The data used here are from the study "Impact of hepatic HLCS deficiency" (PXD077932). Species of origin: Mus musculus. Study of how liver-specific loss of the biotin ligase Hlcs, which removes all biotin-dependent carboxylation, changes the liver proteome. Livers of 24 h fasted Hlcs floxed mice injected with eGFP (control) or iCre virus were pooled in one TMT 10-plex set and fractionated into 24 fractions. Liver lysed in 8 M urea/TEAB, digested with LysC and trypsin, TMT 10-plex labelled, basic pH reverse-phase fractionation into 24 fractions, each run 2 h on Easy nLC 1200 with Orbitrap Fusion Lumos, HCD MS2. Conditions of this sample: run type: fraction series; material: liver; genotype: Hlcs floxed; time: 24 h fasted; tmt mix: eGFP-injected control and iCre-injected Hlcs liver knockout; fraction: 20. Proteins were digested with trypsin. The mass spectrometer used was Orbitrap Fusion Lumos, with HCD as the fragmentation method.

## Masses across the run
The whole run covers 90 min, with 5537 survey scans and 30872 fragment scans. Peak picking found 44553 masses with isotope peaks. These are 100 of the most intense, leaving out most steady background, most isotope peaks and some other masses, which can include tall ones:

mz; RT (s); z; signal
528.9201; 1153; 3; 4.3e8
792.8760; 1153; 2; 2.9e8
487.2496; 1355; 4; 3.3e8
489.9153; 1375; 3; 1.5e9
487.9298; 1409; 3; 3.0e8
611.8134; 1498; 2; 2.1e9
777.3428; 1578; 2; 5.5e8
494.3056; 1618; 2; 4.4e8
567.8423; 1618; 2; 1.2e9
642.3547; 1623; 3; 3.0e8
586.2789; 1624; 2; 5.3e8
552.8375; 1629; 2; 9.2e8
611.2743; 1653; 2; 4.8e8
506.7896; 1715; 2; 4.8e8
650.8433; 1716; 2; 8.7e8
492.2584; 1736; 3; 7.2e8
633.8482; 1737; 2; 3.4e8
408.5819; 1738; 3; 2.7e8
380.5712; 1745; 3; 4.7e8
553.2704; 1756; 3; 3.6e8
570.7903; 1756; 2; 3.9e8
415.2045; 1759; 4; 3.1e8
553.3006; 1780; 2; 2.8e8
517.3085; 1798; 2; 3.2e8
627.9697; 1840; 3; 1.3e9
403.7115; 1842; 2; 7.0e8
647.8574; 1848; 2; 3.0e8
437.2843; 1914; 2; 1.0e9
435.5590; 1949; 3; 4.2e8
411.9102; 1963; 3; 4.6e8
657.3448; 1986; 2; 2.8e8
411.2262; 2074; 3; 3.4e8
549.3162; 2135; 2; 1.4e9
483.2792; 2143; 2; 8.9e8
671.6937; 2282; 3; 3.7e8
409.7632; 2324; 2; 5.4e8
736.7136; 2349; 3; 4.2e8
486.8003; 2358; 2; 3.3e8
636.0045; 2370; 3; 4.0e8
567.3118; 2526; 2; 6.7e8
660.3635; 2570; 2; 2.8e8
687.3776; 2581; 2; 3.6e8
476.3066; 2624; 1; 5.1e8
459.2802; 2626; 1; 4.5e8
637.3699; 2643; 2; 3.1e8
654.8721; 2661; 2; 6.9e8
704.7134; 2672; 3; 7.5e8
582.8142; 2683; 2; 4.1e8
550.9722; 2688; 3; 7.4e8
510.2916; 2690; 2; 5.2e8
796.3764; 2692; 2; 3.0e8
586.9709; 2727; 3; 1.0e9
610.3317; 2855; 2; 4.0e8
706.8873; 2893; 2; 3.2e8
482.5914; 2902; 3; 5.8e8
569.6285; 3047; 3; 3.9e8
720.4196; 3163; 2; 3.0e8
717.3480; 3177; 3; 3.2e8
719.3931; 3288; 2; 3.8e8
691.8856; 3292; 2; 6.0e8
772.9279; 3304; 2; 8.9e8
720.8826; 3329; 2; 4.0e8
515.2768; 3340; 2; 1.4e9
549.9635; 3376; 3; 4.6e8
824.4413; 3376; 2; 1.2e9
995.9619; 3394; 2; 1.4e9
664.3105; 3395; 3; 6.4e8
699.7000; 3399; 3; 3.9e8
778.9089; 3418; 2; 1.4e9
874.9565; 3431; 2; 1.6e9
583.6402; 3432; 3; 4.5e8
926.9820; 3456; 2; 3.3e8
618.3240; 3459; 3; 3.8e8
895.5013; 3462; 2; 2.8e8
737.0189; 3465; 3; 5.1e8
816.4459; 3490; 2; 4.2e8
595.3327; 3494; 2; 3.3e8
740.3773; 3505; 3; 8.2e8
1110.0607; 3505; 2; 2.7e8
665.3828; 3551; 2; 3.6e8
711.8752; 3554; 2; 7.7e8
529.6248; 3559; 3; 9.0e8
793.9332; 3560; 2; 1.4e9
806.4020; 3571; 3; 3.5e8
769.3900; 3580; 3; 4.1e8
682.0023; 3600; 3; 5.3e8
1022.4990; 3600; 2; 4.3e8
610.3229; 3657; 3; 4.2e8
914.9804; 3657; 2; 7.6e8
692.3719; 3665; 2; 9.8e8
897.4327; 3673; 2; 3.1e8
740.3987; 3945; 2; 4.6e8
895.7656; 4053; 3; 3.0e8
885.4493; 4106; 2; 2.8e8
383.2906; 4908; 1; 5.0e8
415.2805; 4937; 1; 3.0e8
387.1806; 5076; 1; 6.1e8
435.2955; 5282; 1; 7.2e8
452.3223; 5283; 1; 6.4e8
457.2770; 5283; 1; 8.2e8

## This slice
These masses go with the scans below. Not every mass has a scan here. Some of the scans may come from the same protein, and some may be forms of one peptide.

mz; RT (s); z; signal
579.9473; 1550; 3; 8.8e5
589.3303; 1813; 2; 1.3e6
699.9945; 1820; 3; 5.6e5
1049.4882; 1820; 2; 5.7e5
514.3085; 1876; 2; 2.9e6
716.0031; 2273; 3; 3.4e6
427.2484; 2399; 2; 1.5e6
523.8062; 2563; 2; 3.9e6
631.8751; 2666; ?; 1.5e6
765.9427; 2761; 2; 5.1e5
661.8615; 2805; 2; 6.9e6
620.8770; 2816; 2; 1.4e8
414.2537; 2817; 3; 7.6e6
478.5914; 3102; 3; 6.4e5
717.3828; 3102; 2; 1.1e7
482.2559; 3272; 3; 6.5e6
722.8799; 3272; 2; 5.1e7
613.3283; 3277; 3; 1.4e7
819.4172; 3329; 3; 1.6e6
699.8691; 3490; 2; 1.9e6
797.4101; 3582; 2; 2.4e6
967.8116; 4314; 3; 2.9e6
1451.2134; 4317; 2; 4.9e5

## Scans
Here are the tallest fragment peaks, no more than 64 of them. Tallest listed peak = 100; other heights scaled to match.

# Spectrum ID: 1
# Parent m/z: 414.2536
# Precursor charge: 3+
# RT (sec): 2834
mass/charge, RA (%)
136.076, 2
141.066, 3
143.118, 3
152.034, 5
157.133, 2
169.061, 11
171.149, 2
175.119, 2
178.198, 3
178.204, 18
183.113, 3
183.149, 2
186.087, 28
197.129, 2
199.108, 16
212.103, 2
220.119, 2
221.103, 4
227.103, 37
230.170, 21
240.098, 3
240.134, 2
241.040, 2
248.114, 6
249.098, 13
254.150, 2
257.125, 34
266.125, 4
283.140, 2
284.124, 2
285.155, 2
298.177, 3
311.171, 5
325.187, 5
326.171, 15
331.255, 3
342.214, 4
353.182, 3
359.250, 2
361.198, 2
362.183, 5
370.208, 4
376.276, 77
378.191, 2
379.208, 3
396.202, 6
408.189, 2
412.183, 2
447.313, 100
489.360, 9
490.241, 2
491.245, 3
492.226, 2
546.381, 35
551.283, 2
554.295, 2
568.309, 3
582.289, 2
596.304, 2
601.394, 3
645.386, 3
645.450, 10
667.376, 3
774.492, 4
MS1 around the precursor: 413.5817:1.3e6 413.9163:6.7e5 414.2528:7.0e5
Peak labels: 447.313 [y2] | 376.276 [y1] | 227.103 [internal PE] | 546.381 [y3] | 257.125 [b3] | 186.087 [b2] | 230.170 [intact tag] | 199.108 [internal PE-28] | 326.171 [internal PEV] | 169.061 [b2-17] | 645.450 [y4] | 370.208 [b4] | 342.214 [a4] | 774.492 [y5] | 353.182 [b4-17] | 240.098 [b3-17] | 568.309 [a6] | 596.304 [b6] | 359.250 [y1-17]
Possible sequences:
#1 GQALPEVVAK(tmt): 99%
Source protein: Cytosolic 10-formyltetrahydrofolate dehydrogenase (Aldh1l1, Q8R0Y6)

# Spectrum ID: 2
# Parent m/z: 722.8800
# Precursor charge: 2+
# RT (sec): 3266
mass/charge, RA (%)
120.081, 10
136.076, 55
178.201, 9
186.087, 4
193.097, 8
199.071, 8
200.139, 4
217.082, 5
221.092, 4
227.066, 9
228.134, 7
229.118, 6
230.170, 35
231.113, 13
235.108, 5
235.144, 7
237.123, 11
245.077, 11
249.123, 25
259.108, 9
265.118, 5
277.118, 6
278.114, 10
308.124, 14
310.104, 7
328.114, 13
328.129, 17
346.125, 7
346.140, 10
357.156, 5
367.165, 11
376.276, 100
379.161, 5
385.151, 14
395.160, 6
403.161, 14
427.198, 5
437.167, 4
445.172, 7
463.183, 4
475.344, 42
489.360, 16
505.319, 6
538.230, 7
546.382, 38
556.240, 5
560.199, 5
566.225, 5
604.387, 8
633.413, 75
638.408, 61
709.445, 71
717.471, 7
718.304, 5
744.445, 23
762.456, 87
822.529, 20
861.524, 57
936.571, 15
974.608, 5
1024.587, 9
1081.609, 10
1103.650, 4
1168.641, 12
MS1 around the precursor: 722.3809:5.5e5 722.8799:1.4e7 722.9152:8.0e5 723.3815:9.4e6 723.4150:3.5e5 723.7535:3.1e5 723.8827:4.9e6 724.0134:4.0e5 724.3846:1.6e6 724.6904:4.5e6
Peak labels: 376.276 [y1] | 709.445 [y4] | 638.408 [y3] | 136.076 [immonium Y] | 475.344 [y2] | 230.170 [intact tag] | 822.529 [y5] | 936.571 [y6] | 328.114 [b3-18] | 245.077 [b2] | 227.066 [b2-18] | 346.125 [b3] | 379.161 [internal TYN] | 718.304 [b6-18] | 217.082 [a2]
Possible sequences:
#1 EDTYNLAYVK(tmt): 99%
Source protein: Leukocyte elastase inhibitor (Serpinb9, O08797)

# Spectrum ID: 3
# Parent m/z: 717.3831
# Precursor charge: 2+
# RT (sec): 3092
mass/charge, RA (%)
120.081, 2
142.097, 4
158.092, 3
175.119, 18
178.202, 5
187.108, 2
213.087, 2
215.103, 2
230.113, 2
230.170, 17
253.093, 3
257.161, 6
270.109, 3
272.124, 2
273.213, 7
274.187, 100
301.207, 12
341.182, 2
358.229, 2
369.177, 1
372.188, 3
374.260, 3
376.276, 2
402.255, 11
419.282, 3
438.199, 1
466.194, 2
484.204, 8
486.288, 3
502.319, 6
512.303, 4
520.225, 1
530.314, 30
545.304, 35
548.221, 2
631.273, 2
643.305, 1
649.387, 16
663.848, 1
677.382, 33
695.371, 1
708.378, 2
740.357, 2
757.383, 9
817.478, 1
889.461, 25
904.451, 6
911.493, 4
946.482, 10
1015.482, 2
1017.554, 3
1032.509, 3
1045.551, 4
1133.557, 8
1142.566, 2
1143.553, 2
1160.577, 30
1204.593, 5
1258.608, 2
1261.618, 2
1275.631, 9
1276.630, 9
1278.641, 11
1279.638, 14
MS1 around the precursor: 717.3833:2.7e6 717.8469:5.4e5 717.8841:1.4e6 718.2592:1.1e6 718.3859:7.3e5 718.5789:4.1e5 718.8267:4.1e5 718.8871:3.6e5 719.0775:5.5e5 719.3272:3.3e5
Peak labels: 274.187 [y2] | 545.304 [y5] | 677.382 [b4] | 530.314 [b3] | 1160.577 [b9] | 889.461 [b6] | 175.119 [y1] | 230.170 [intact tag] | 649.387 [a4] | 301.207 [b1] | 402.255 [b2] | 946.482 [b7] | 757.383 [y7] | 484.204 [internal PDGVD] | 1133.557 [y10] | 273.213 [a1] | 502.319 [a3] | 257.161 [y2-17] | 904.451 [y8] | 1045.551 [b8] | 512.303 [b3-18] | 158.092 [y1-17] | 270.109 [internal PDG] | 1017.554 [a8] | 1032.509 [y9] | 374.260 [a2] | 372.188 [y3-17] | 740.357 [y7-17] | 187.108 [internal VD-28] | 1143.553 [b9-17] | 120.081 [immonium F] | 213.087 [internal PD] | 272.124 [internal DGV] | 1142.566 [b9-18] | 1015.482 [y9-17] | 230.113 [internal TQ] | 215.103 [internal VD] | 708.378 [precursor-18^2+] | 369.177 [internal PDGV] | 643.305 [y6-17]
Possible sequences:
#1 (tmt)-ATQFPDGVDVR: 99%
Source protein: Lysosomal phospholipase A and acyltransferase (Pla2g15, Q8VEB4)

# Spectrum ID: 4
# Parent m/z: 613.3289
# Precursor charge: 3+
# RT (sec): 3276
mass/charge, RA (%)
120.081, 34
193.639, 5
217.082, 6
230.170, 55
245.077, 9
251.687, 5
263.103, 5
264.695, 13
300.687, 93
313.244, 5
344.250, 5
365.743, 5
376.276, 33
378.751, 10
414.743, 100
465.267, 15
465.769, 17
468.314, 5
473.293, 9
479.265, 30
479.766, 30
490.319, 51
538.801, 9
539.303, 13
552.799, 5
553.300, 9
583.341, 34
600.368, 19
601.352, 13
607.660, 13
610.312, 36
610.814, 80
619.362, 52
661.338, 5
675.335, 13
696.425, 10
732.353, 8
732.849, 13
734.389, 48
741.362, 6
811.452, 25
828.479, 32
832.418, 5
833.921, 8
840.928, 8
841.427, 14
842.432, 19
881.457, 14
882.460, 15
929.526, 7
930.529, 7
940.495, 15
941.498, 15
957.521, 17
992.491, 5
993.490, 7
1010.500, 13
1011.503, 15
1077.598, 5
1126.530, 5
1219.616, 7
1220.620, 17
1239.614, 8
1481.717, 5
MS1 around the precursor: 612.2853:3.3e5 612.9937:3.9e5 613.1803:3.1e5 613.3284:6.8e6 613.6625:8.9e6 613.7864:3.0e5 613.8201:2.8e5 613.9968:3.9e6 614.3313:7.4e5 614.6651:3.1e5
Peak labels: 414.743 [b5^2+] | 300.687 [b3^2+] | 230.170 [intact tag] | 619.362 [y3] | 490.319 [y2] | 734.389 [y4] | 610.312 [b8^2+] | 120.081 [immonium F] | 583.341 [b3-17] | 376.276 [y1] | 828.479 [b5] | 479.766 [b6^2+ isotope] | 479.265 [b6^2+] | 811.452 [b5-17] | 600.368 [b3] | 957.521 [b6] | 1011.503 [y6 isotope] | 882.460 [y5 isotope] | 941.498 [b6-17 isotope] | 940.495 [b6-17] | 881.457 [y5] | 1010.500 [y6] | 601.352 [y3-18] | 696.425 [b4-17] | 473.293 [y2-17] | 245.077 [internal DE] | 1219.616 [b8] | 930.529 [a6 isotope] | 929.526 [a6] | 217.082 [internal DE-28] | 468.314 [b2-17] | 552.799 [b7^2+] | 193.639 [b1^2+] | 992.491 [y6-18] | 263.103 [internal FD]
Possible sequences:
#1 (tmt)-RVDIDEFDENK(tmt): 99%
Source protein: Actin-related protein 2/3 complex subunit 5-like protein (Arpc5l, Q9D898)

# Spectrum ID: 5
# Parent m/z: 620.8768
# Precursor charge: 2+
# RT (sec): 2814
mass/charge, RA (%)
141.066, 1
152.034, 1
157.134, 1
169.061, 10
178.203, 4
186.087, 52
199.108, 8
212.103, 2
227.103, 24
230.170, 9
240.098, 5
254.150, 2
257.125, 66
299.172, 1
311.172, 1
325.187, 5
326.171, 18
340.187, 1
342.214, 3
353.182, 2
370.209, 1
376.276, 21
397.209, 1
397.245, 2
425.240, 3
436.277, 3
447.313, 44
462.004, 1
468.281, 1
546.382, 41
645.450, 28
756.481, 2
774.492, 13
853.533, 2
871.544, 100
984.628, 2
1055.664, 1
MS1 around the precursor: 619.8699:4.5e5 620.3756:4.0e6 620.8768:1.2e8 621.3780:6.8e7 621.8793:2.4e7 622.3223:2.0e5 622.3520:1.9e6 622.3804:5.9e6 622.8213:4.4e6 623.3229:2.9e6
Same neutral mass as scan 1, in a different charge state and at about the same time. The peaks in common include that scan's b2, b3, b4, y1, y2, y3, y4 and y5.
Peak labels: 871.544 [y6] | 257.125 [b3] | 186.087 [b2] | 447.313 [y2] | 546.382 [y3] | 645.450 [y4] | 227.103 [internal PE] | 376.276 [y1] | 326.171 [internal PEV] | 774.492 [y5] | 169.061 [b2-17] | 230.170 [intact tag] | 199.108 [internal PE-28] | 240.098 [b3-17] | 425.240 [internal PEVV] | 436.277 [y6^2+] | 342.214 [a4] | 756.481 [y5-18] | 353.182 [b4-17] | 984.628 [y7] | 853.533 [y6-18] | 1055.664 [y8] | 370.209 [b4] | 340.187 [internal LPE]
Possible sequences:
#1 GQALPEVVAK(tmt): 99%
Source protein: Cytosolic 10-formyltetrahydrofolate dehydrogenase (Aldh1l1, Q8R0Y6)

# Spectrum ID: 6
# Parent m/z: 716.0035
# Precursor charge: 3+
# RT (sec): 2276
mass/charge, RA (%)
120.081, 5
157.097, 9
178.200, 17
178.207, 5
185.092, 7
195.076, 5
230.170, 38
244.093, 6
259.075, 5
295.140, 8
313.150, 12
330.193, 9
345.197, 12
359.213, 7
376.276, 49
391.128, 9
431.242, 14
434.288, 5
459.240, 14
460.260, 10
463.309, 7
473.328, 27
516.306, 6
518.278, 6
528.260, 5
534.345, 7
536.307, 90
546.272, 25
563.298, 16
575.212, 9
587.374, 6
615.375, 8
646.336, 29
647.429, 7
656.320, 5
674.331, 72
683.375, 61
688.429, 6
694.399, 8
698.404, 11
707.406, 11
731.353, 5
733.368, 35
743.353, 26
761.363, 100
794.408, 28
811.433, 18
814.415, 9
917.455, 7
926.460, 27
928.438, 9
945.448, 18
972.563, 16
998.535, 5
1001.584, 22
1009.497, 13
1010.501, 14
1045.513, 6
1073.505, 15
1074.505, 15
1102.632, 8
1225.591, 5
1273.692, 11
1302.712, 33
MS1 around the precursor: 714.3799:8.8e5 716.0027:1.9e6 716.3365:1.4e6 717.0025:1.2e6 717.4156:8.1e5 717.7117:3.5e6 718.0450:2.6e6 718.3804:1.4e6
Peak labels: 761.363 [b5] | 536.307 [y2] | 674.331 [b4] | 683.375 [y3] | 376.276 [y1] | 230.170 [intact tag] | 733.368 [a5] | 646.336 [a4] | 794.408 [y4-17] | 926.460 [y5] | 743.353 [b5-18] | 546.272 [b3] | 945.448 [b7] | 811.433 [y4] | 1074.505 [b8 isotope] | 1073.505 [b8] | 1010.501 [y6-64 isotope] | 431.242 [a2] | 459.240 [b2] | 1009.497 [y6-64] | 345.197 [b1] | 313.150 [internal QSP] | 391.128 [internal QM(ox)D] | 157.097 [internal SP-28] | 575.212 [internal PSQM(ox)D] | 295.140 [internal QSP-18] | 185.092 [internal SP] | 917.455 [a7] | 1045.513 [a8] | 518.278 [a3] | 244.093 [internal DQ] | 656.320 [b4-18] | 528.260 [b3-18] | 120.081 [immonium F]
Possible sequences:
#1 (tmt)-DNSQSPSQM(ox)DQFC(cam)K(tmt): 99%
Source protein: Ras-related protein Rab-32 (Rab32, Q9CZE3)

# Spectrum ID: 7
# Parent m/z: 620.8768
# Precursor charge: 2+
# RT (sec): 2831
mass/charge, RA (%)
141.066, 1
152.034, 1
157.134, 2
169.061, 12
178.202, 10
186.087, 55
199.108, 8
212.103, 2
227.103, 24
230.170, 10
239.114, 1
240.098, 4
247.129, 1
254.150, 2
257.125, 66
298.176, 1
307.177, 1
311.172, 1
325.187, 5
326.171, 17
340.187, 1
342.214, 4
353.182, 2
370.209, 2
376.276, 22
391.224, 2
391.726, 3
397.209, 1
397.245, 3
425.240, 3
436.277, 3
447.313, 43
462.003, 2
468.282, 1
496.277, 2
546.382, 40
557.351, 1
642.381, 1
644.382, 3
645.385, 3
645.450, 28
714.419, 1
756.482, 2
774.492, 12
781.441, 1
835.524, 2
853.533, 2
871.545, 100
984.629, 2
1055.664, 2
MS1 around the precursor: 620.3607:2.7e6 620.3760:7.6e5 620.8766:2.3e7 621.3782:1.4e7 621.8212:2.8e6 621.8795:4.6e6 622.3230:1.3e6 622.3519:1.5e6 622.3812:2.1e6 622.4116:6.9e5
The same precursor as scan 5 and at about the same time. Shared peaks include that scan's y2, y3, y4, y5, y6, y6^2+, y7 and y8.
Peak labels: 871.545 [y6] | 257.125 [b3] | 186.087 [b2] | 447.313 [y2] | 546.382 [y3] | 645.450 [y4] | 227.103 [internal PE] | 376.276 [y1] | 326.171 [internal PEV] | 774.492 [y5] | 169.061 [b2-17] | 230.170 [intact tag] | 199.108 [internal PE-28] | 240.098 [b3-17] | 342.214 [a4] | 425.240 [internal PEVV] | 436.277 [y6^2+] | 853.533 [y6-18] | 353.182 [b4-17] | 756.482 [y5-18] | 370.209 [b4] | 496.277 [internal PEVVA] | 1055.664 [y8] | 984.629 [y7] | 340.187 [internal LPE] | 239.114 [b3-18]
Possible sequences:
#1 GQALPEVVAK(tmt): 99%
Source protein: Cytosolic 10-formyltetrahydrofolate dehydrogenase (Aldh1l1, Q8R0Y6)

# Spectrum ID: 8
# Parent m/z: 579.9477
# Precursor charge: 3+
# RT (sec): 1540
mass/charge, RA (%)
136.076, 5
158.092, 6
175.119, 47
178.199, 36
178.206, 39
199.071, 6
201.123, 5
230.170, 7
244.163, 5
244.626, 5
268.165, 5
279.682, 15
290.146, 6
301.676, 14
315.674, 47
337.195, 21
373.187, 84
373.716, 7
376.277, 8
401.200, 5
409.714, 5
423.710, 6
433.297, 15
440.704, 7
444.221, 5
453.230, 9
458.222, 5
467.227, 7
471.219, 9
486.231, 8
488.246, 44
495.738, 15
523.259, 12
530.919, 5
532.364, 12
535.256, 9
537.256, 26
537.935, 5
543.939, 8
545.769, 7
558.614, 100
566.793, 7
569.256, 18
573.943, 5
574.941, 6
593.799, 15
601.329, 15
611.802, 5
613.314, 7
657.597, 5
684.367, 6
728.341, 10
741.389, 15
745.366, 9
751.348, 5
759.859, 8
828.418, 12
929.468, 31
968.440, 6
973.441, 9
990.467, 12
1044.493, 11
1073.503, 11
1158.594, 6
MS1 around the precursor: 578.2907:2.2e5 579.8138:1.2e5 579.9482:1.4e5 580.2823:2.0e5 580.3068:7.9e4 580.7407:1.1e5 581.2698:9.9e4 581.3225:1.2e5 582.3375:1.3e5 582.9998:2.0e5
Peak labels: 558.614 [precursor-64^3+] | 373.187 [b4^2+] | 175.119 [y1] | 315.674 [b3^2+] | 488.246 [y4] | 929.468 [y9-64] | 569.256 [b8^2+] | 601.329 [y5] | 741.389 [y7-64] | 495.738 [b7^2+] | 990.467 [b7] | 828.418 [y8-64] | 1073.503 [b8-64] | 1044.493 [y10-64] | 728.341 [b4-17] | 471.219 [y4-17] | 973.441 [b7-17] | 745.366 [b4] | 467.227 [b6^2+] | 230.170 [intact tag] | 613.314 [b3-17] | 423.710 [b5^2+] | 684.367 [y6-64] | 290.146 [y2] | 158.092 [y1-17] | 573.943 [precursor-18^3+] | 244.626 [y4^2+] | 458.222 [b6-18^2+]
Possible sequences:
#1 (tmt)-REDDTSGM(ox)LPTDR: 99%
Source protein: LIM domain only 7 (Lmo7, A0AAQ4VMW3)

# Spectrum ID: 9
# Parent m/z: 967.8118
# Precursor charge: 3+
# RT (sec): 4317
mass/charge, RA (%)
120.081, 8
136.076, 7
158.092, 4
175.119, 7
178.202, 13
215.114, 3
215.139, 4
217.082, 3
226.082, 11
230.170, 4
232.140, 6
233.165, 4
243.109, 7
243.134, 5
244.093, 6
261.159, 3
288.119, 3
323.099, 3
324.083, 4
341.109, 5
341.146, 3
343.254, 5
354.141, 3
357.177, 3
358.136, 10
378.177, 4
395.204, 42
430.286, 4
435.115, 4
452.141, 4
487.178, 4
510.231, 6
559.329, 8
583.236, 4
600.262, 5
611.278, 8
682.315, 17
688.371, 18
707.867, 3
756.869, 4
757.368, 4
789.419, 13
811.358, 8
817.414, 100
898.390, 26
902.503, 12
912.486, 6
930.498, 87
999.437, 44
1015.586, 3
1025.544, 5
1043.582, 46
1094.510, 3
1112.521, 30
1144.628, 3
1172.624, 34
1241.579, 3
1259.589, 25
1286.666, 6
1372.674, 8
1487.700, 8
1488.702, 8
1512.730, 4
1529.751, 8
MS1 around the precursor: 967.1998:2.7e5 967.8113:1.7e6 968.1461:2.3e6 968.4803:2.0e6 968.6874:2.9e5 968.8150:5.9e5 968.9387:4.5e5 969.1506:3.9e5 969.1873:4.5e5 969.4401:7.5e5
Peak labels: 817.414 [b5] | 930.498 [b6] | 1043.582 [b7] | 999.437 [y9] | 395.204 [y3] | 1172.624 [b8] | 1112.521 [y10] | 898.390 [y8] | 1259.589 [y11] | 688.371 [b4] | 682.315 [y6] | 789.419 [a5] | 902.503 [a6] | 226.082 [internal EN-18] | 358.136 [internal NQD] | 120.081 [immonium F] | 559.329 [b3] | 811.358 [y7] | 1488.702 [y13 isotope] | 1487.700 [y13] | 611.278 [y5] | 1529.751 [b11] | 1372.674 [y12] | 243.109 [internal NQ] | 175.119 [y1] | 136.076 [immonium Y] | 232.140 [y2] | 1286.666 [b9] | 244.093 [internal EN] | 510.231 [y4] | 912.486 [b6-18] | 343.254 [b1] | 243.134 [internal EI] | 1512.730 [b11-17] | 233.165 [internal LF-28] | 230.170 [intact tag] | 430.286 [b2] | 158.092 [y1-17] | 378.177 [y3-17] | 215.139 [internal LT] | 487.178 [internal ENQD] | 1241.579 [y11-18] | 217.082 [internal SE] | 1094.510 [y10-18] | 1015.586 [a7] | 261.159 [internal LF] | 215.114 [y2-17] | 357.177 [internal LEN] | 288.119 [internal SEA] | 1144.628 [a8]
Possible sequences:
#1 (tmt)-LSEEEILENQDLFLTSEATDYGR: 99%
Source protein: Reticulocalbin-2 (Rcn2, Q8BP92)

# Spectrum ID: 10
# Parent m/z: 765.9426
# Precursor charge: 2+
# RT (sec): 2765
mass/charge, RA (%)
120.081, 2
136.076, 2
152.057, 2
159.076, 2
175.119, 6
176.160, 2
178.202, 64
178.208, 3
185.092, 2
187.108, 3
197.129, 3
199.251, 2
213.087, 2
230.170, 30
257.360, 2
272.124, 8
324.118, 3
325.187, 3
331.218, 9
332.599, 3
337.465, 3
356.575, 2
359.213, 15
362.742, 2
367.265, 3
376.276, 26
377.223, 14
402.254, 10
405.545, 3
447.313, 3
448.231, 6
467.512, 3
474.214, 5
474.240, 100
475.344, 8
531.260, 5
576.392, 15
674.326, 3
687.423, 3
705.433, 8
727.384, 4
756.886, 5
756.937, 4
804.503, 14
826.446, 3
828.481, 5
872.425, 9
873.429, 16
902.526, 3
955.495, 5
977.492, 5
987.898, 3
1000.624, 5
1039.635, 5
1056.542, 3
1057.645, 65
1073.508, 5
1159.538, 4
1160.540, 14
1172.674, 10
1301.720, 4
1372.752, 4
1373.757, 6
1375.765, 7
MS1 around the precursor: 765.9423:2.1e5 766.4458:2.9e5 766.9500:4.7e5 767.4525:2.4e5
Peak labels: 474.240 [b2] | 1057.645 [y8] | 230.170 [intact tag] | 376.276 [y1] | 359.213 [b1] | 576.392 [y3] | 804.503 [y5] | 1172.674 [y9] | 331.218 [a1] | 475.344 [y2] | 705.433 [y4] | 1039.635 [y8-18] | 1000.624 [y7] | 531.260 [b3] | 955.495 [b7] | 727.384 [b5] | 756.937 [precursor-18^2+] | 687.423 [y4-18] | 1056.542 [b8] | 826.446 [b6] | 197.129 [internal PV]
Possible sequences:
#1 (tmt)-EN(deam)GPVVETVK(tmt): 99%
Source protein: Polyribonucleotide nucleotidyltransferase 1, mitochondrial (Pnpt1, Q8K1R3)

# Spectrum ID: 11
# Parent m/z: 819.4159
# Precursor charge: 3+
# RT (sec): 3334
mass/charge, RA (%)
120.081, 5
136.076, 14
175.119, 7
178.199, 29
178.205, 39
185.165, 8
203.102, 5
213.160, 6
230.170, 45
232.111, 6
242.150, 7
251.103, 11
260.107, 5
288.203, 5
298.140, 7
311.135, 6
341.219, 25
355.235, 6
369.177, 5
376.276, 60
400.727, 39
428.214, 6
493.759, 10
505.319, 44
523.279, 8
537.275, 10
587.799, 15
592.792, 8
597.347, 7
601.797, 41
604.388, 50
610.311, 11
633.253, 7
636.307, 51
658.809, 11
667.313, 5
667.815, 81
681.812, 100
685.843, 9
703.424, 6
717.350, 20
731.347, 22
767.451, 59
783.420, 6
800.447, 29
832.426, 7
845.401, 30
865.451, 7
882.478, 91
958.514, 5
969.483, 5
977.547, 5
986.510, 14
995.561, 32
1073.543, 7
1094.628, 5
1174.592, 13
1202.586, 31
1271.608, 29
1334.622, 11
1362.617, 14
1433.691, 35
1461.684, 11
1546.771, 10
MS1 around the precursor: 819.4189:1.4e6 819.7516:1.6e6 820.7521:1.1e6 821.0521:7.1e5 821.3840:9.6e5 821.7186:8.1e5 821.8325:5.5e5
Peak labels: 681.812 [b10^2+] | 882.478 [y5] | 376.276 [y1] | 767.451 [y4] | 604.388 [y3] | 230.170 [intact tag] | 505.319 [y2] | 601.797 [b9^2+] | 400.727 [b5^2+] | 1433.691 [a11] | 995.561 [y6] | 1202.586 [b9] | 845.401 [b13^2+] | 800.447 [b5] | 731.347 [b11^2+] | 986.510 [b7] | 1362.617 [b10] | 136.076 [immonium Y] | 1174.592 [a9] | 1334.622 [a10] | 1461.684 [b11] | 537.275 [b8^2+] | 493.759 [b7^2+] | 592.792 [b9-18^2+] | 185.165 [internal VI-28] | 865.451 [y5-17] | 1073.543 [b8] | 232.111 [internal C(cam)V-28] | 213.160 [internal VI] | 783.420 [b5-17] | 958.514 [a7] | 969.483 [b7-17] | 260.107 [internal C(cam)V] | 977.547 [y6-18] | 1094.628 [y7]
Possible sequences:
#1 (tmt)-LRGEDGESEC(cam)VIN(deam)YVEK(tmt): 99%
Source protein: Cytosolic 10-formyltetrahydrofolate dehydrogenase (Aldh1l1, Q8R0Y6)

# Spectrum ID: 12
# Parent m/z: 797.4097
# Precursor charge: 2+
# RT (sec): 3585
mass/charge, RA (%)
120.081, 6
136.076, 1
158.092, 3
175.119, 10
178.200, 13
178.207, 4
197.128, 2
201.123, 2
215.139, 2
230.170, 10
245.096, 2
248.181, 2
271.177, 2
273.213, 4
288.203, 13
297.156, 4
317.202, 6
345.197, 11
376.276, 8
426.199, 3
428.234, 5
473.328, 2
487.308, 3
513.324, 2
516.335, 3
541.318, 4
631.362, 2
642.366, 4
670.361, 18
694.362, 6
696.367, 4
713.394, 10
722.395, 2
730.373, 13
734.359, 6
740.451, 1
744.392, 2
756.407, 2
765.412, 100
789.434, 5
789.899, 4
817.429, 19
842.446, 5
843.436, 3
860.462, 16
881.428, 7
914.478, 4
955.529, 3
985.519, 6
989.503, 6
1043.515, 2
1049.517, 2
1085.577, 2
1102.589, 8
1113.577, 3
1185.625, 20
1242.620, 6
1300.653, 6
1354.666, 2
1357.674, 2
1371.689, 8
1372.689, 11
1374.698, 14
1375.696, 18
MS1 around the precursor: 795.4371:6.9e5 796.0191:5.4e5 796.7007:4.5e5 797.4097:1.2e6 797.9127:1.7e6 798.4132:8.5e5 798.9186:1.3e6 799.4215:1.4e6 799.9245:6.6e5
Peak labels: 765.412 [precursor-64^2+] | 1185.625 [y10-64] | 817.429 [b5-64] | 670.361 [b4-64] | 860.462 [y7] | 288.203 [y2] | 345.197 [b1] | 230.170 [intact tag] | 175.119 [y1] | 713.394 [y6] | 1102.589 [y9] | 881.428 [b5] | 985.519 [b7-64] | 317.202 [a1] | 120.081 [immonium F] | 1242.620 [b9-64] | 734.359 [b4] | 989.503 [y8] | 842.446 [y7-18] | 428.234 [b2-64] | 696.367 [y6-17] | 297.156 [internal PAQ] | 914.478 [b6-64] | 541.318 [b3-64] | 426.199 [internal PAQE] | 158.092 [y1-17] | 1113.577 [b8-64] | 843.436 [y7-17] | 271.177 [y2-17] | 1049.517 [b7]
Possible sequences:
#1 (tmt)-DM(ox)LEFPAQELR: 99%
Source protein: Transcription elongation factor SPT5 (Supt5h, O55201)

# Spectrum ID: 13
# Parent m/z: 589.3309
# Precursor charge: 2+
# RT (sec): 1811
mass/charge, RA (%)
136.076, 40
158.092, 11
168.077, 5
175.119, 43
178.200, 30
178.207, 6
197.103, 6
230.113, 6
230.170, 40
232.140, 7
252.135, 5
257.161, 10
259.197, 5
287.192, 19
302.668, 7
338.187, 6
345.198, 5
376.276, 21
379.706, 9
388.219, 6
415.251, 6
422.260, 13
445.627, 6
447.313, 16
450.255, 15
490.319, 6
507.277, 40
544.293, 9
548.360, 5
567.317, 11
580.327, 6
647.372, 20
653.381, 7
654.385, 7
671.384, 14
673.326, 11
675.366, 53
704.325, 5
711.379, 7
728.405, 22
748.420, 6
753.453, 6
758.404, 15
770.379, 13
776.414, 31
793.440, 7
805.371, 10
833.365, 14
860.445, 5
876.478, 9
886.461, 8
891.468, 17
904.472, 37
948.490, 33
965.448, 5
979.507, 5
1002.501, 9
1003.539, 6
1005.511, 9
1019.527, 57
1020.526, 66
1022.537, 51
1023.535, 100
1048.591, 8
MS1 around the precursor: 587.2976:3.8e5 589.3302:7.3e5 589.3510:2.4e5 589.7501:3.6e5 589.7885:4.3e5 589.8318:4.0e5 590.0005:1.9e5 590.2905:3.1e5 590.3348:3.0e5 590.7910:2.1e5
Peak labels: 675.366 [b5] | 175.119 [y1] | 230.170 [intact tag] | 507.277 [b3] | 136.076 [immonium Y] | 904.472 [b7] | 776.414 [b6] | 728.405 [y7] | 647.372 [a5] | 287.192 [b1] | 891.468 [y8] | 758.404 [b6-18] | 450.255 [b2] | 671.384 [y6] | 422.260 [a2] | 158.092 [y1-17] | 257.161 [y2-17] | 876.478 [a7] | 886.461 [b7-18] | 711.379 [y7-17] | 748.420 [a6] | 1003.539 [b8] | 580.327 [precursor-18^2+] | 259.197 [a1]
Possible sequences:
#1 (tmt)-GYGPATQVR: 99%
Source protein: Host cell factor 1 (Hcfc1, Q61191) (or a close relative)

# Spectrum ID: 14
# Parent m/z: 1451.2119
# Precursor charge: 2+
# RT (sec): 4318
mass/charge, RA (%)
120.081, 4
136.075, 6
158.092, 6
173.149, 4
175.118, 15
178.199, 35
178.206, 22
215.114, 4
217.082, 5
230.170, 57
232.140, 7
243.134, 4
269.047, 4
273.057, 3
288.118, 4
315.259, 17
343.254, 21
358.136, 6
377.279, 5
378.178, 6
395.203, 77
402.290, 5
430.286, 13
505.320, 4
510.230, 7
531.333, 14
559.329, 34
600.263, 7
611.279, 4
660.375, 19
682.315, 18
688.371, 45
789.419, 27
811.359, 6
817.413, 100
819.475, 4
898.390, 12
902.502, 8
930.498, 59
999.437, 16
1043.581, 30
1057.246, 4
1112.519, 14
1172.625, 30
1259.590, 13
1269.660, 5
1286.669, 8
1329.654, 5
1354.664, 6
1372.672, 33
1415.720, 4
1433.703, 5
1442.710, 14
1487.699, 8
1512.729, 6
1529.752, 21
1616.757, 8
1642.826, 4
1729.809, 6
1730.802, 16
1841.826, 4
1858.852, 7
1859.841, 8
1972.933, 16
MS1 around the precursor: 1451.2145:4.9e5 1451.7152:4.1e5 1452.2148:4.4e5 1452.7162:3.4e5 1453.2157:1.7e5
Same neutral mass as scan 9, at another charge and at about the same time. Shared peaks include that scan's y6, y7, y8, y9, y10, y11, y12 and y13.
Peak labels: 817.413 [b5] | 395.203 [y3] | 930.498 [b6] | 230.170 [intact tag] | 688.371 [b4] | 559.329 [b3] | 1372.672 [y12] | 1043.581 [b7] | 1172.625 [b8] | 789.419 [a5] | 1529.752 [b11] | 343.254 [b1] | 660.375 [a4] | 682.315 [y6] | 315.259 [a1] | 999.437 [y9] | 175.118 [y1] | 531.333 [a3] | 1442.710 [precursor-17^2+] | 1112.519 [y10] | 1259.590 [y11] | 430.286 [b2] | 898.390 [y8] | 902.502 [a6] | 1859.841 [y16 isotope] | 1286.669 [b9] | 1487.699 [y13] | 510.230 [y4] | 232.140 [y2] | 1858.852 [y16] | 136.075 [immonium Y] | 811.359 [y7] | 1729.809 [y15] | 158.092 [y1-17] | 358.136 [internal NQD] | 378.178 [y3-17] | 1512.729 [b11-17] | 1354.664 [y12-18] | 217.082 [internal SE] | 402.290 [a2] | 1642.826 [b12] | 288.118 [internal SEA] | 1841.826 [y16-17] | 611.279 [y5] | 120.081 [immonium F] | 215.114 [y2-17] | 243.134 [internal EI]
Possible sequences:
#1 (tmt)-LSEEEILENQDLFLTSEATDYGR: 99%
Source protein: Reticulocalbin-2 (Rcn2, Q8BP92)

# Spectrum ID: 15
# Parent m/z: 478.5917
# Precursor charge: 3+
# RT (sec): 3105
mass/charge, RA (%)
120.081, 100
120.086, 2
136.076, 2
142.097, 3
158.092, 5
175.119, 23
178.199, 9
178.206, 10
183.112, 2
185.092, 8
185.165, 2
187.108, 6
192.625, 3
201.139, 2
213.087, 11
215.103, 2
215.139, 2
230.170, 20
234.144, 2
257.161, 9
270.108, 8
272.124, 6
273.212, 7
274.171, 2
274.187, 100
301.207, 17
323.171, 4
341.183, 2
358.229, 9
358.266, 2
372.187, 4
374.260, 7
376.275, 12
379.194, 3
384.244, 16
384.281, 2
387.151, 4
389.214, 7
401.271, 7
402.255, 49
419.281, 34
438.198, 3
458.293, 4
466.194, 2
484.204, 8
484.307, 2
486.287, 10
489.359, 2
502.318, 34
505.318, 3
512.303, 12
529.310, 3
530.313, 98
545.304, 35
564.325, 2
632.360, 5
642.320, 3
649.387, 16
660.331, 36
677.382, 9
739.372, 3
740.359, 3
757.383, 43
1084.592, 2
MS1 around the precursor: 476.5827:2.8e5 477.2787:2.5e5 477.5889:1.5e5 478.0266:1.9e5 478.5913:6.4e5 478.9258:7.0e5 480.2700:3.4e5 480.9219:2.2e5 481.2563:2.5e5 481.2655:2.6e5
The same neutral mass as scan 3, at another charge and at about the same time. Recurring here: that scan's b1, b2, b3, b4, y1, y2, y5 and y7.
Peak labels: 274.187 [y2] | 120.081 [immonium F] | 530.313 [b3] | 402.255 [b2] | 757.383 [y7] | 660.331 [y6] | 545.304 [y5] | 502.318 [a3] | 175.119 [y1] | 230.170 [intact tag] | 301.207 [b1] | 649.387 [a4] | 384.244 [b2-18] | 512.303 [b3-18] | 213.087 [internal PD] | 677.382 [b4] | 257.161 [y2-17] | 484.204 [internal PDGVD] | 270.108 [internal PDG] | 185.092 [internal PD-28] | 374.260 [a2] | 273.212 [a1] | 389.214 [y3] | 187.108 [internal VD-28] | 272.124 [internal DGV] | 158.092 [y1-17] | 372.187 [y3-17] | 387.151 [internal DGVD] | 642.320 [y6-18] | 740.359 [y7-17] | 739.372 [y7-18] | 379.194 [y7^2+] | 215.103 [internal VD]
Possible sequences:
#1 (tmt)-ATQFPDGVDVR: 99%
Source protein: Lysosomal phospholipase A and acyltransferase (Pla2g15, Q8VEB4)

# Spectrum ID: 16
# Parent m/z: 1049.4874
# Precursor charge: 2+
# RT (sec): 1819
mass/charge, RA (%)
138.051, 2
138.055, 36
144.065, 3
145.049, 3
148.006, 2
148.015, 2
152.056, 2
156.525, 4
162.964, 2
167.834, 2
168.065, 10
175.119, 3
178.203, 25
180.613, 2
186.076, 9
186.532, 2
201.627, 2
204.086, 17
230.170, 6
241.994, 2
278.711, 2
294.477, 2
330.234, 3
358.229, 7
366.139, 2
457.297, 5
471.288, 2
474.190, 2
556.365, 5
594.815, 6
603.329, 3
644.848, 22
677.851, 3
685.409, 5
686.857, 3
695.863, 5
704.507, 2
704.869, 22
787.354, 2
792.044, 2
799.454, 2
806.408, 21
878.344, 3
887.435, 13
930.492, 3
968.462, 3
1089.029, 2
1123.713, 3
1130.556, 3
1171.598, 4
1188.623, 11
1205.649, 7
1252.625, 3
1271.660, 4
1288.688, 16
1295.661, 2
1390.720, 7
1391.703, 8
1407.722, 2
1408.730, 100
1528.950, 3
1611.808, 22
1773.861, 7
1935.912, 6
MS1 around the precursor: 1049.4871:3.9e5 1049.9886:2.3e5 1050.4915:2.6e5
Peak labels: 1408.730 [Y1] | 138.055 [ox HexNAc fragment] | 704.869 [Y1^2+] | 1611.808 [Y2] | 806.408 [Y2^2+] | 204.086 [ox HexNAc] | 887.435 [Y3^2+] | 168.065 [ox HexNAc-2H2O] | 186.076 [ox HexNAc-H2O] | 358.229 [b1] | 1205.649 [Y0] | 1773.861 [Y3] | 1935.912 [Y4] | 230.170 [intact tag] | 556.365 [b3] | 685.409 [b4] | 457.297 [b2] | 968.462 [Y4^2+] | 603.329 [Y0^2+] | 175.119 [y1] | 930.492 [b6] | 330.234 [a1] | 144.065 [ox HexNAc fragment] | 366.139 [ox HexHexNAc] | 799.454 [b5]
Possible sequences:
#1 (tmt)-QVVEN(HexNAc2Hex3)MTR: 90%
Source protein: Lysosomal alpha-glucosidase (Gaa, P70699)

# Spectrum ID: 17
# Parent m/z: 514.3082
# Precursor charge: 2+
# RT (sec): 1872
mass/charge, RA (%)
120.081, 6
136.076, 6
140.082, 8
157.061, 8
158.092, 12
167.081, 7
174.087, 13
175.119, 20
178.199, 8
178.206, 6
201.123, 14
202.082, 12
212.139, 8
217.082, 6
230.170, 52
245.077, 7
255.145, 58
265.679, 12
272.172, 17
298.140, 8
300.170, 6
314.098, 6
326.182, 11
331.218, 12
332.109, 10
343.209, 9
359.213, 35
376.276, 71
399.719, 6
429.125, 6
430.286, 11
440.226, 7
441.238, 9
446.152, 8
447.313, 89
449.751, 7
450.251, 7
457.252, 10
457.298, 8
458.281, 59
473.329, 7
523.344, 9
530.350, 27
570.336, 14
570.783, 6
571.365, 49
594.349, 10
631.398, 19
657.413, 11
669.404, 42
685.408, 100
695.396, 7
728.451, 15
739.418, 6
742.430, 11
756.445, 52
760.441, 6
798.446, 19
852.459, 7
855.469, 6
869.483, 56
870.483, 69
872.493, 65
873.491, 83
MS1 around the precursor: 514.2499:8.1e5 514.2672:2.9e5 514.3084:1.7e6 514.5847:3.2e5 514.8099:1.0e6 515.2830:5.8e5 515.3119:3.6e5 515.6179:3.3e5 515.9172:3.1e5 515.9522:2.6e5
Peak labels: 685.408 [b4] | 458.281 [b2] | 255.145 [y2-17] | 756.445 [b5] | 230.170 [intact tag] | 571.365 [b3] | 669.404 [y6] | 359.213 [b1] | 175.119 [y1] | 272.172 [y2] | 728.451 [a5] | 570.336 [y5] | 158.092 [y1-17] | 331.218 [a1] | 657.413 [a4] | 430.286 [a2] | 326.182 [y3-17] | 457.252 [y4] | 343.209 [y3] | 440.226 [y4-17] | 739.418 [b5-17]
Possible sequences:
#1 (tmt)-EVINAPR: 99%
Source protein: Cytosolic 10-formyltetrahydrofolate dehydrogenase (Aldh1l1, Q8R0Y6)

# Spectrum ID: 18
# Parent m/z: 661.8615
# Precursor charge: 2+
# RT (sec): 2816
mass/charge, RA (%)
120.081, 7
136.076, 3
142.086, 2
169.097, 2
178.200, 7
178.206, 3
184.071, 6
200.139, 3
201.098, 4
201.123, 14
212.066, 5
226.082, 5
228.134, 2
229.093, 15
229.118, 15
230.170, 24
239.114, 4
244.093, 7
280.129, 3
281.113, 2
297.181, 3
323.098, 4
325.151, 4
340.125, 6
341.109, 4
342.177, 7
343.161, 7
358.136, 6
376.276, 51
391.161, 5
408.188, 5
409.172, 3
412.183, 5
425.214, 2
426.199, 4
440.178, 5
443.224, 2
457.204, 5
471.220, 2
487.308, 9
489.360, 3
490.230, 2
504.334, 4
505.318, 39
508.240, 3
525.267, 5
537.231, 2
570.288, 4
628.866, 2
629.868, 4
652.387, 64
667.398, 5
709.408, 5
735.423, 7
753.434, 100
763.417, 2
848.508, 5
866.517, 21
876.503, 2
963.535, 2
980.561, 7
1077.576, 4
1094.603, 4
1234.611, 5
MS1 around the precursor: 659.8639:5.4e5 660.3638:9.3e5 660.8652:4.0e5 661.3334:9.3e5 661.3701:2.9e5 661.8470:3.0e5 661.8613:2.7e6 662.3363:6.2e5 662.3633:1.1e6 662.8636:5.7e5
Peak labels: 753.434 [y4] | 652.387 [y3] | 376.276 [y1] | 505.318 [y2] | 230.170 [intact tag] | 866.517 [y5] | 229.118 [b2] | 229.093 [internal NN] | 201.123 [a2] | 487.308 [y2-18] | 342.177 [internal NNL] | 980.561 [y6] | 244.093 [internal EN] | 343.161 [b3] | 735.423 [y4-18] | 120.081 [immonium F] | 358.136 [internal ENN] | 340.125 [internal ENN-18] | 848.508 [y5-18] | 457.204 [b4] | 440.178 [b4-17] | 226.082 [internal EN-18] | 201.098 [internal NN-28] | 570.288 [b5] | 325.151 [b3-18] | 1094.603 [y7] | 1077.576 [y7-17] | 200.139 [internal NL-28] | 471.220 [internal ENNL] | 963.535 [y6-17] | 228.134 [internal NL] | 443.224 [internal NNLT]
Possible sequences:
#1 VENNLTFEK(tmt): 99%
Source protein: Leukocyte elastase inhibitor (Serpinb9, O08797)

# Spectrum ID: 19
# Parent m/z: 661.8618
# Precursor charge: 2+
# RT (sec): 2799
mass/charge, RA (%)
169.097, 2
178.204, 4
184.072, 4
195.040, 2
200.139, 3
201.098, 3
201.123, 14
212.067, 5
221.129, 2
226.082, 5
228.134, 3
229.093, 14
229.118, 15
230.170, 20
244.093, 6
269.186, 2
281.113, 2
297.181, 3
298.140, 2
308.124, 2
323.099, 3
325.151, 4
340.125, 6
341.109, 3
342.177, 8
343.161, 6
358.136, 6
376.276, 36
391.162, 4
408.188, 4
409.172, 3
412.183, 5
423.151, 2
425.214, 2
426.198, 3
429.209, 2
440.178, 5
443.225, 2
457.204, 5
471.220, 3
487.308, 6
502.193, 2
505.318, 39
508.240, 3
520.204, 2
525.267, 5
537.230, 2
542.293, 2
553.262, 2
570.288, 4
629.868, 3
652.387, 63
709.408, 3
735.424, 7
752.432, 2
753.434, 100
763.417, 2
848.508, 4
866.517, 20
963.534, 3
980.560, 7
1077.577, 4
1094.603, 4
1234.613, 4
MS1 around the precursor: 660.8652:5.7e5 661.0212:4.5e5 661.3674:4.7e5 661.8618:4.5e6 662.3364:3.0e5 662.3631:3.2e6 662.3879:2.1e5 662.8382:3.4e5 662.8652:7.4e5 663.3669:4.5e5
The same precursor as scan 18 and at about the same time. Shared peaks include that scan's b5, y1, y2, y3, y4, y5, y6 and y7.
Peak labels: 753.434 [y4] | 652.387 [y3] | 505.318 [y2] | 376.276 [y1] | 866.517 [y5] | 230.170 [intact tag] | 229.118 [b2] | 229.093 [internal NN] | 201.123 [a2] | 342.177 [internal NNL] | 980.560 [y6] | 735.424 [y4-18] | 244.093 [internal EN] | 340.125 [internal ENN-18] | 358.136 [internal ENN] | 343.161 [b3] | 487.308 [y2-18] | 457.204 [b4] | 440.178 [b4-17] | 226.082 [internal EN-18] | 1094.603 [y7] | 1077.577 [y7-17] | 848.508 [y5-18] | 570.288 [b5] | 325.151 [b3-18] | 201.098 [internal NN-28] | 963.534 [y6-17] | 471.220 [internal ENNL] | 228.134 [internal NL] | 200.139 [internal NL-28] | 429.209 [a4] | 443.225 [internal NNLT] | 542.293 [a5] | 553.262 [b5-17]
Possible sequences:
#1 VENNLTFEK(tmt): 99%
Source protein: Leukocyte elastase inhibitor (Serpinb9, O08797)

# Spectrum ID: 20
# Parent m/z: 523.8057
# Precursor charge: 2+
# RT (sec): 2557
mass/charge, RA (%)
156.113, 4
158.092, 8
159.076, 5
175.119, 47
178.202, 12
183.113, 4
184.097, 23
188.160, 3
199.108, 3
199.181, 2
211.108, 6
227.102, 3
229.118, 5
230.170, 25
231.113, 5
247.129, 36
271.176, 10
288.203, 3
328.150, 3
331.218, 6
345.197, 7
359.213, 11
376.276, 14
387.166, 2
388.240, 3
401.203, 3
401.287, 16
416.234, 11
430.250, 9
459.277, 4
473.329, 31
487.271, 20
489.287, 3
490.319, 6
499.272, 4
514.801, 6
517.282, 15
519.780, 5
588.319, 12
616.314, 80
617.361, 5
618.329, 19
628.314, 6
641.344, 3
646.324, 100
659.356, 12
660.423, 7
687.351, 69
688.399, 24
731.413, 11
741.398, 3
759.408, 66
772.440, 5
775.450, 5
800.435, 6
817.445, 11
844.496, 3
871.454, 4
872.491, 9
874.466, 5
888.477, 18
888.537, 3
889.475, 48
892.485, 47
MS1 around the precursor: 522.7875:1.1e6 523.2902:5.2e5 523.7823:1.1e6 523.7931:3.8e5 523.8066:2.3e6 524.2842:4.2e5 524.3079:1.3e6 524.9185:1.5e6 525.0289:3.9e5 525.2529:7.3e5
Peak labels: 646.324 [b4] | 759.408 [b5] | 175.119 [y1] | 230.170 [intact tag] | 688.399 [y6] | 618.329 [a4] | 401.287 [y3] | 517.282 [b3] | 359.213 [b1] | 731.413 [a5] | 271.176 [y2-17] | 872.491 [b6] | 430.250 [b2] | 158.092 [y1-17] | 331.218 [a1] | 628.314 [b4-18] | 514.801 [precursor-18^2+] | 617.361 [y5] | 499.272 [b3-18] | 288.203 [y2] | 844.496 [a6] | 401.203 [internal ASEL] | 489.287 [a3] | 741.398 [b5-18]
Possible sequences:
#1 (tmt)-EASELLR: 80%
Source protein: Isoform 3 of Unconventional myosin-Ic (Myo1c, Q9WTI7-3) (or a close relative), if the peptide is right

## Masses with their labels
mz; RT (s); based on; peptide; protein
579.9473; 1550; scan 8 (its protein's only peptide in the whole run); (tmt)-REDDTSGM(ox)LPTDR; Lmo7 (rests on one peptide)
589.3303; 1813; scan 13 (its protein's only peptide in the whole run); (tmt)-GYGPATQVR; Hcfc1 (or a close relative) (rests on one peptide)
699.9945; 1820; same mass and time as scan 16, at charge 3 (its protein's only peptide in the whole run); (tmt)-QVVEN(HexNAc2Hex3)MTR; Gaa (rests on one peptide)
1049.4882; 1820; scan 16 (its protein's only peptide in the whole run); (tmt)-QVVEN(HexNAc2Hex3)MTR; Gaa (rests on one peptide)
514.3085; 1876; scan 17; (tmt)-EVINAPR; Aldh1l1
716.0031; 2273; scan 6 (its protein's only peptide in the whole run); (tmt)-DNSQSPSQM(ox)DQFC(cam)K(tmt); Rab32 (rests on one peptide)
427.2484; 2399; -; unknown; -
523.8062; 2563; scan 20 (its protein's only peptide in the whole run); (tmt)-EASELLR (uncertain); Myo1c (or a close relative), if the peptide is right (rests on one peptide)
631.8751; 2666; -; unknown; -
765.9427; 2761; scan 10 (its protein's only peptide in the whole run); (tmt)-EN(deam)GPVVETVK(tmt); Pnpt1 (rests on one peptide)
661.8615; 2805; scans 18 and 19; VENNLTFEK(tmt); Serpinb9
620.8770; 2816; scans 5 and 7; GQALPEVVAK(tmt); Aldh1l1
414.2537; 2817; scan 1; GQALPEVVAK(tmt); Aldh1l1
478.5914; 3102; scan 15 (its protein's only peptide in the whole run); (tmt)-ATQFPDGVDVR; Pla2g15 (rests on one peptide)
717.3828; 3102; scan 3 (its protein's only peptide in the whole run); (tmt)-ATQFPDGVDVR; Pla2g15 (rests on one peptide)
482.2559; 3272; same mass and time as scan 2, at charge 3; EDTYNLAYVK(tmt); Serpinb9
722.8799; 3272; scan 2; EDTYNLAYVK(tmt); Serpinb9
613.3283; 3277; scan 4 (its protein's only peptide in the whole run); (tmt)-RVDIDEFDENK(tmt); Arpc5l (rests on one peptide)
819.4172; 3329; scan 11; (tmt)-LRGEDGESEC(cam)VIN(deam)YVEK(tmt); Aldh1l1
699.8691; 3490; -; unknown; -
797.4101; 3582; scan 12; (tmt)-DM(ox)LEFPAQELR; Supt5h
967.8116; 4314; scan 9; (tmt)-LSEEEILENQDLFLTSEATDYGR; Rcn2
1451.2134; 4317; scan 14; (tmt)-LSEEEILENQDLFLTSEATDYGR; Rcn2

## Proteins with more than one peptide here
- Scans 1, 5, 7, 11 and 17: 3 peptides of Cytosolic 10-formyltetrahydrofolate dehydrogenase (Aldh1l1, Q8R0Y6). These scans cover residues 63-72, 93-99 and 395-411 of its 902 residues.
- Scans 2, 18 and 19: 2 peptides of Leukocyte elastase inhibitor (Serpinb9, O08797). These scans cover residues 201-210 and 242-250 of its 374 residues.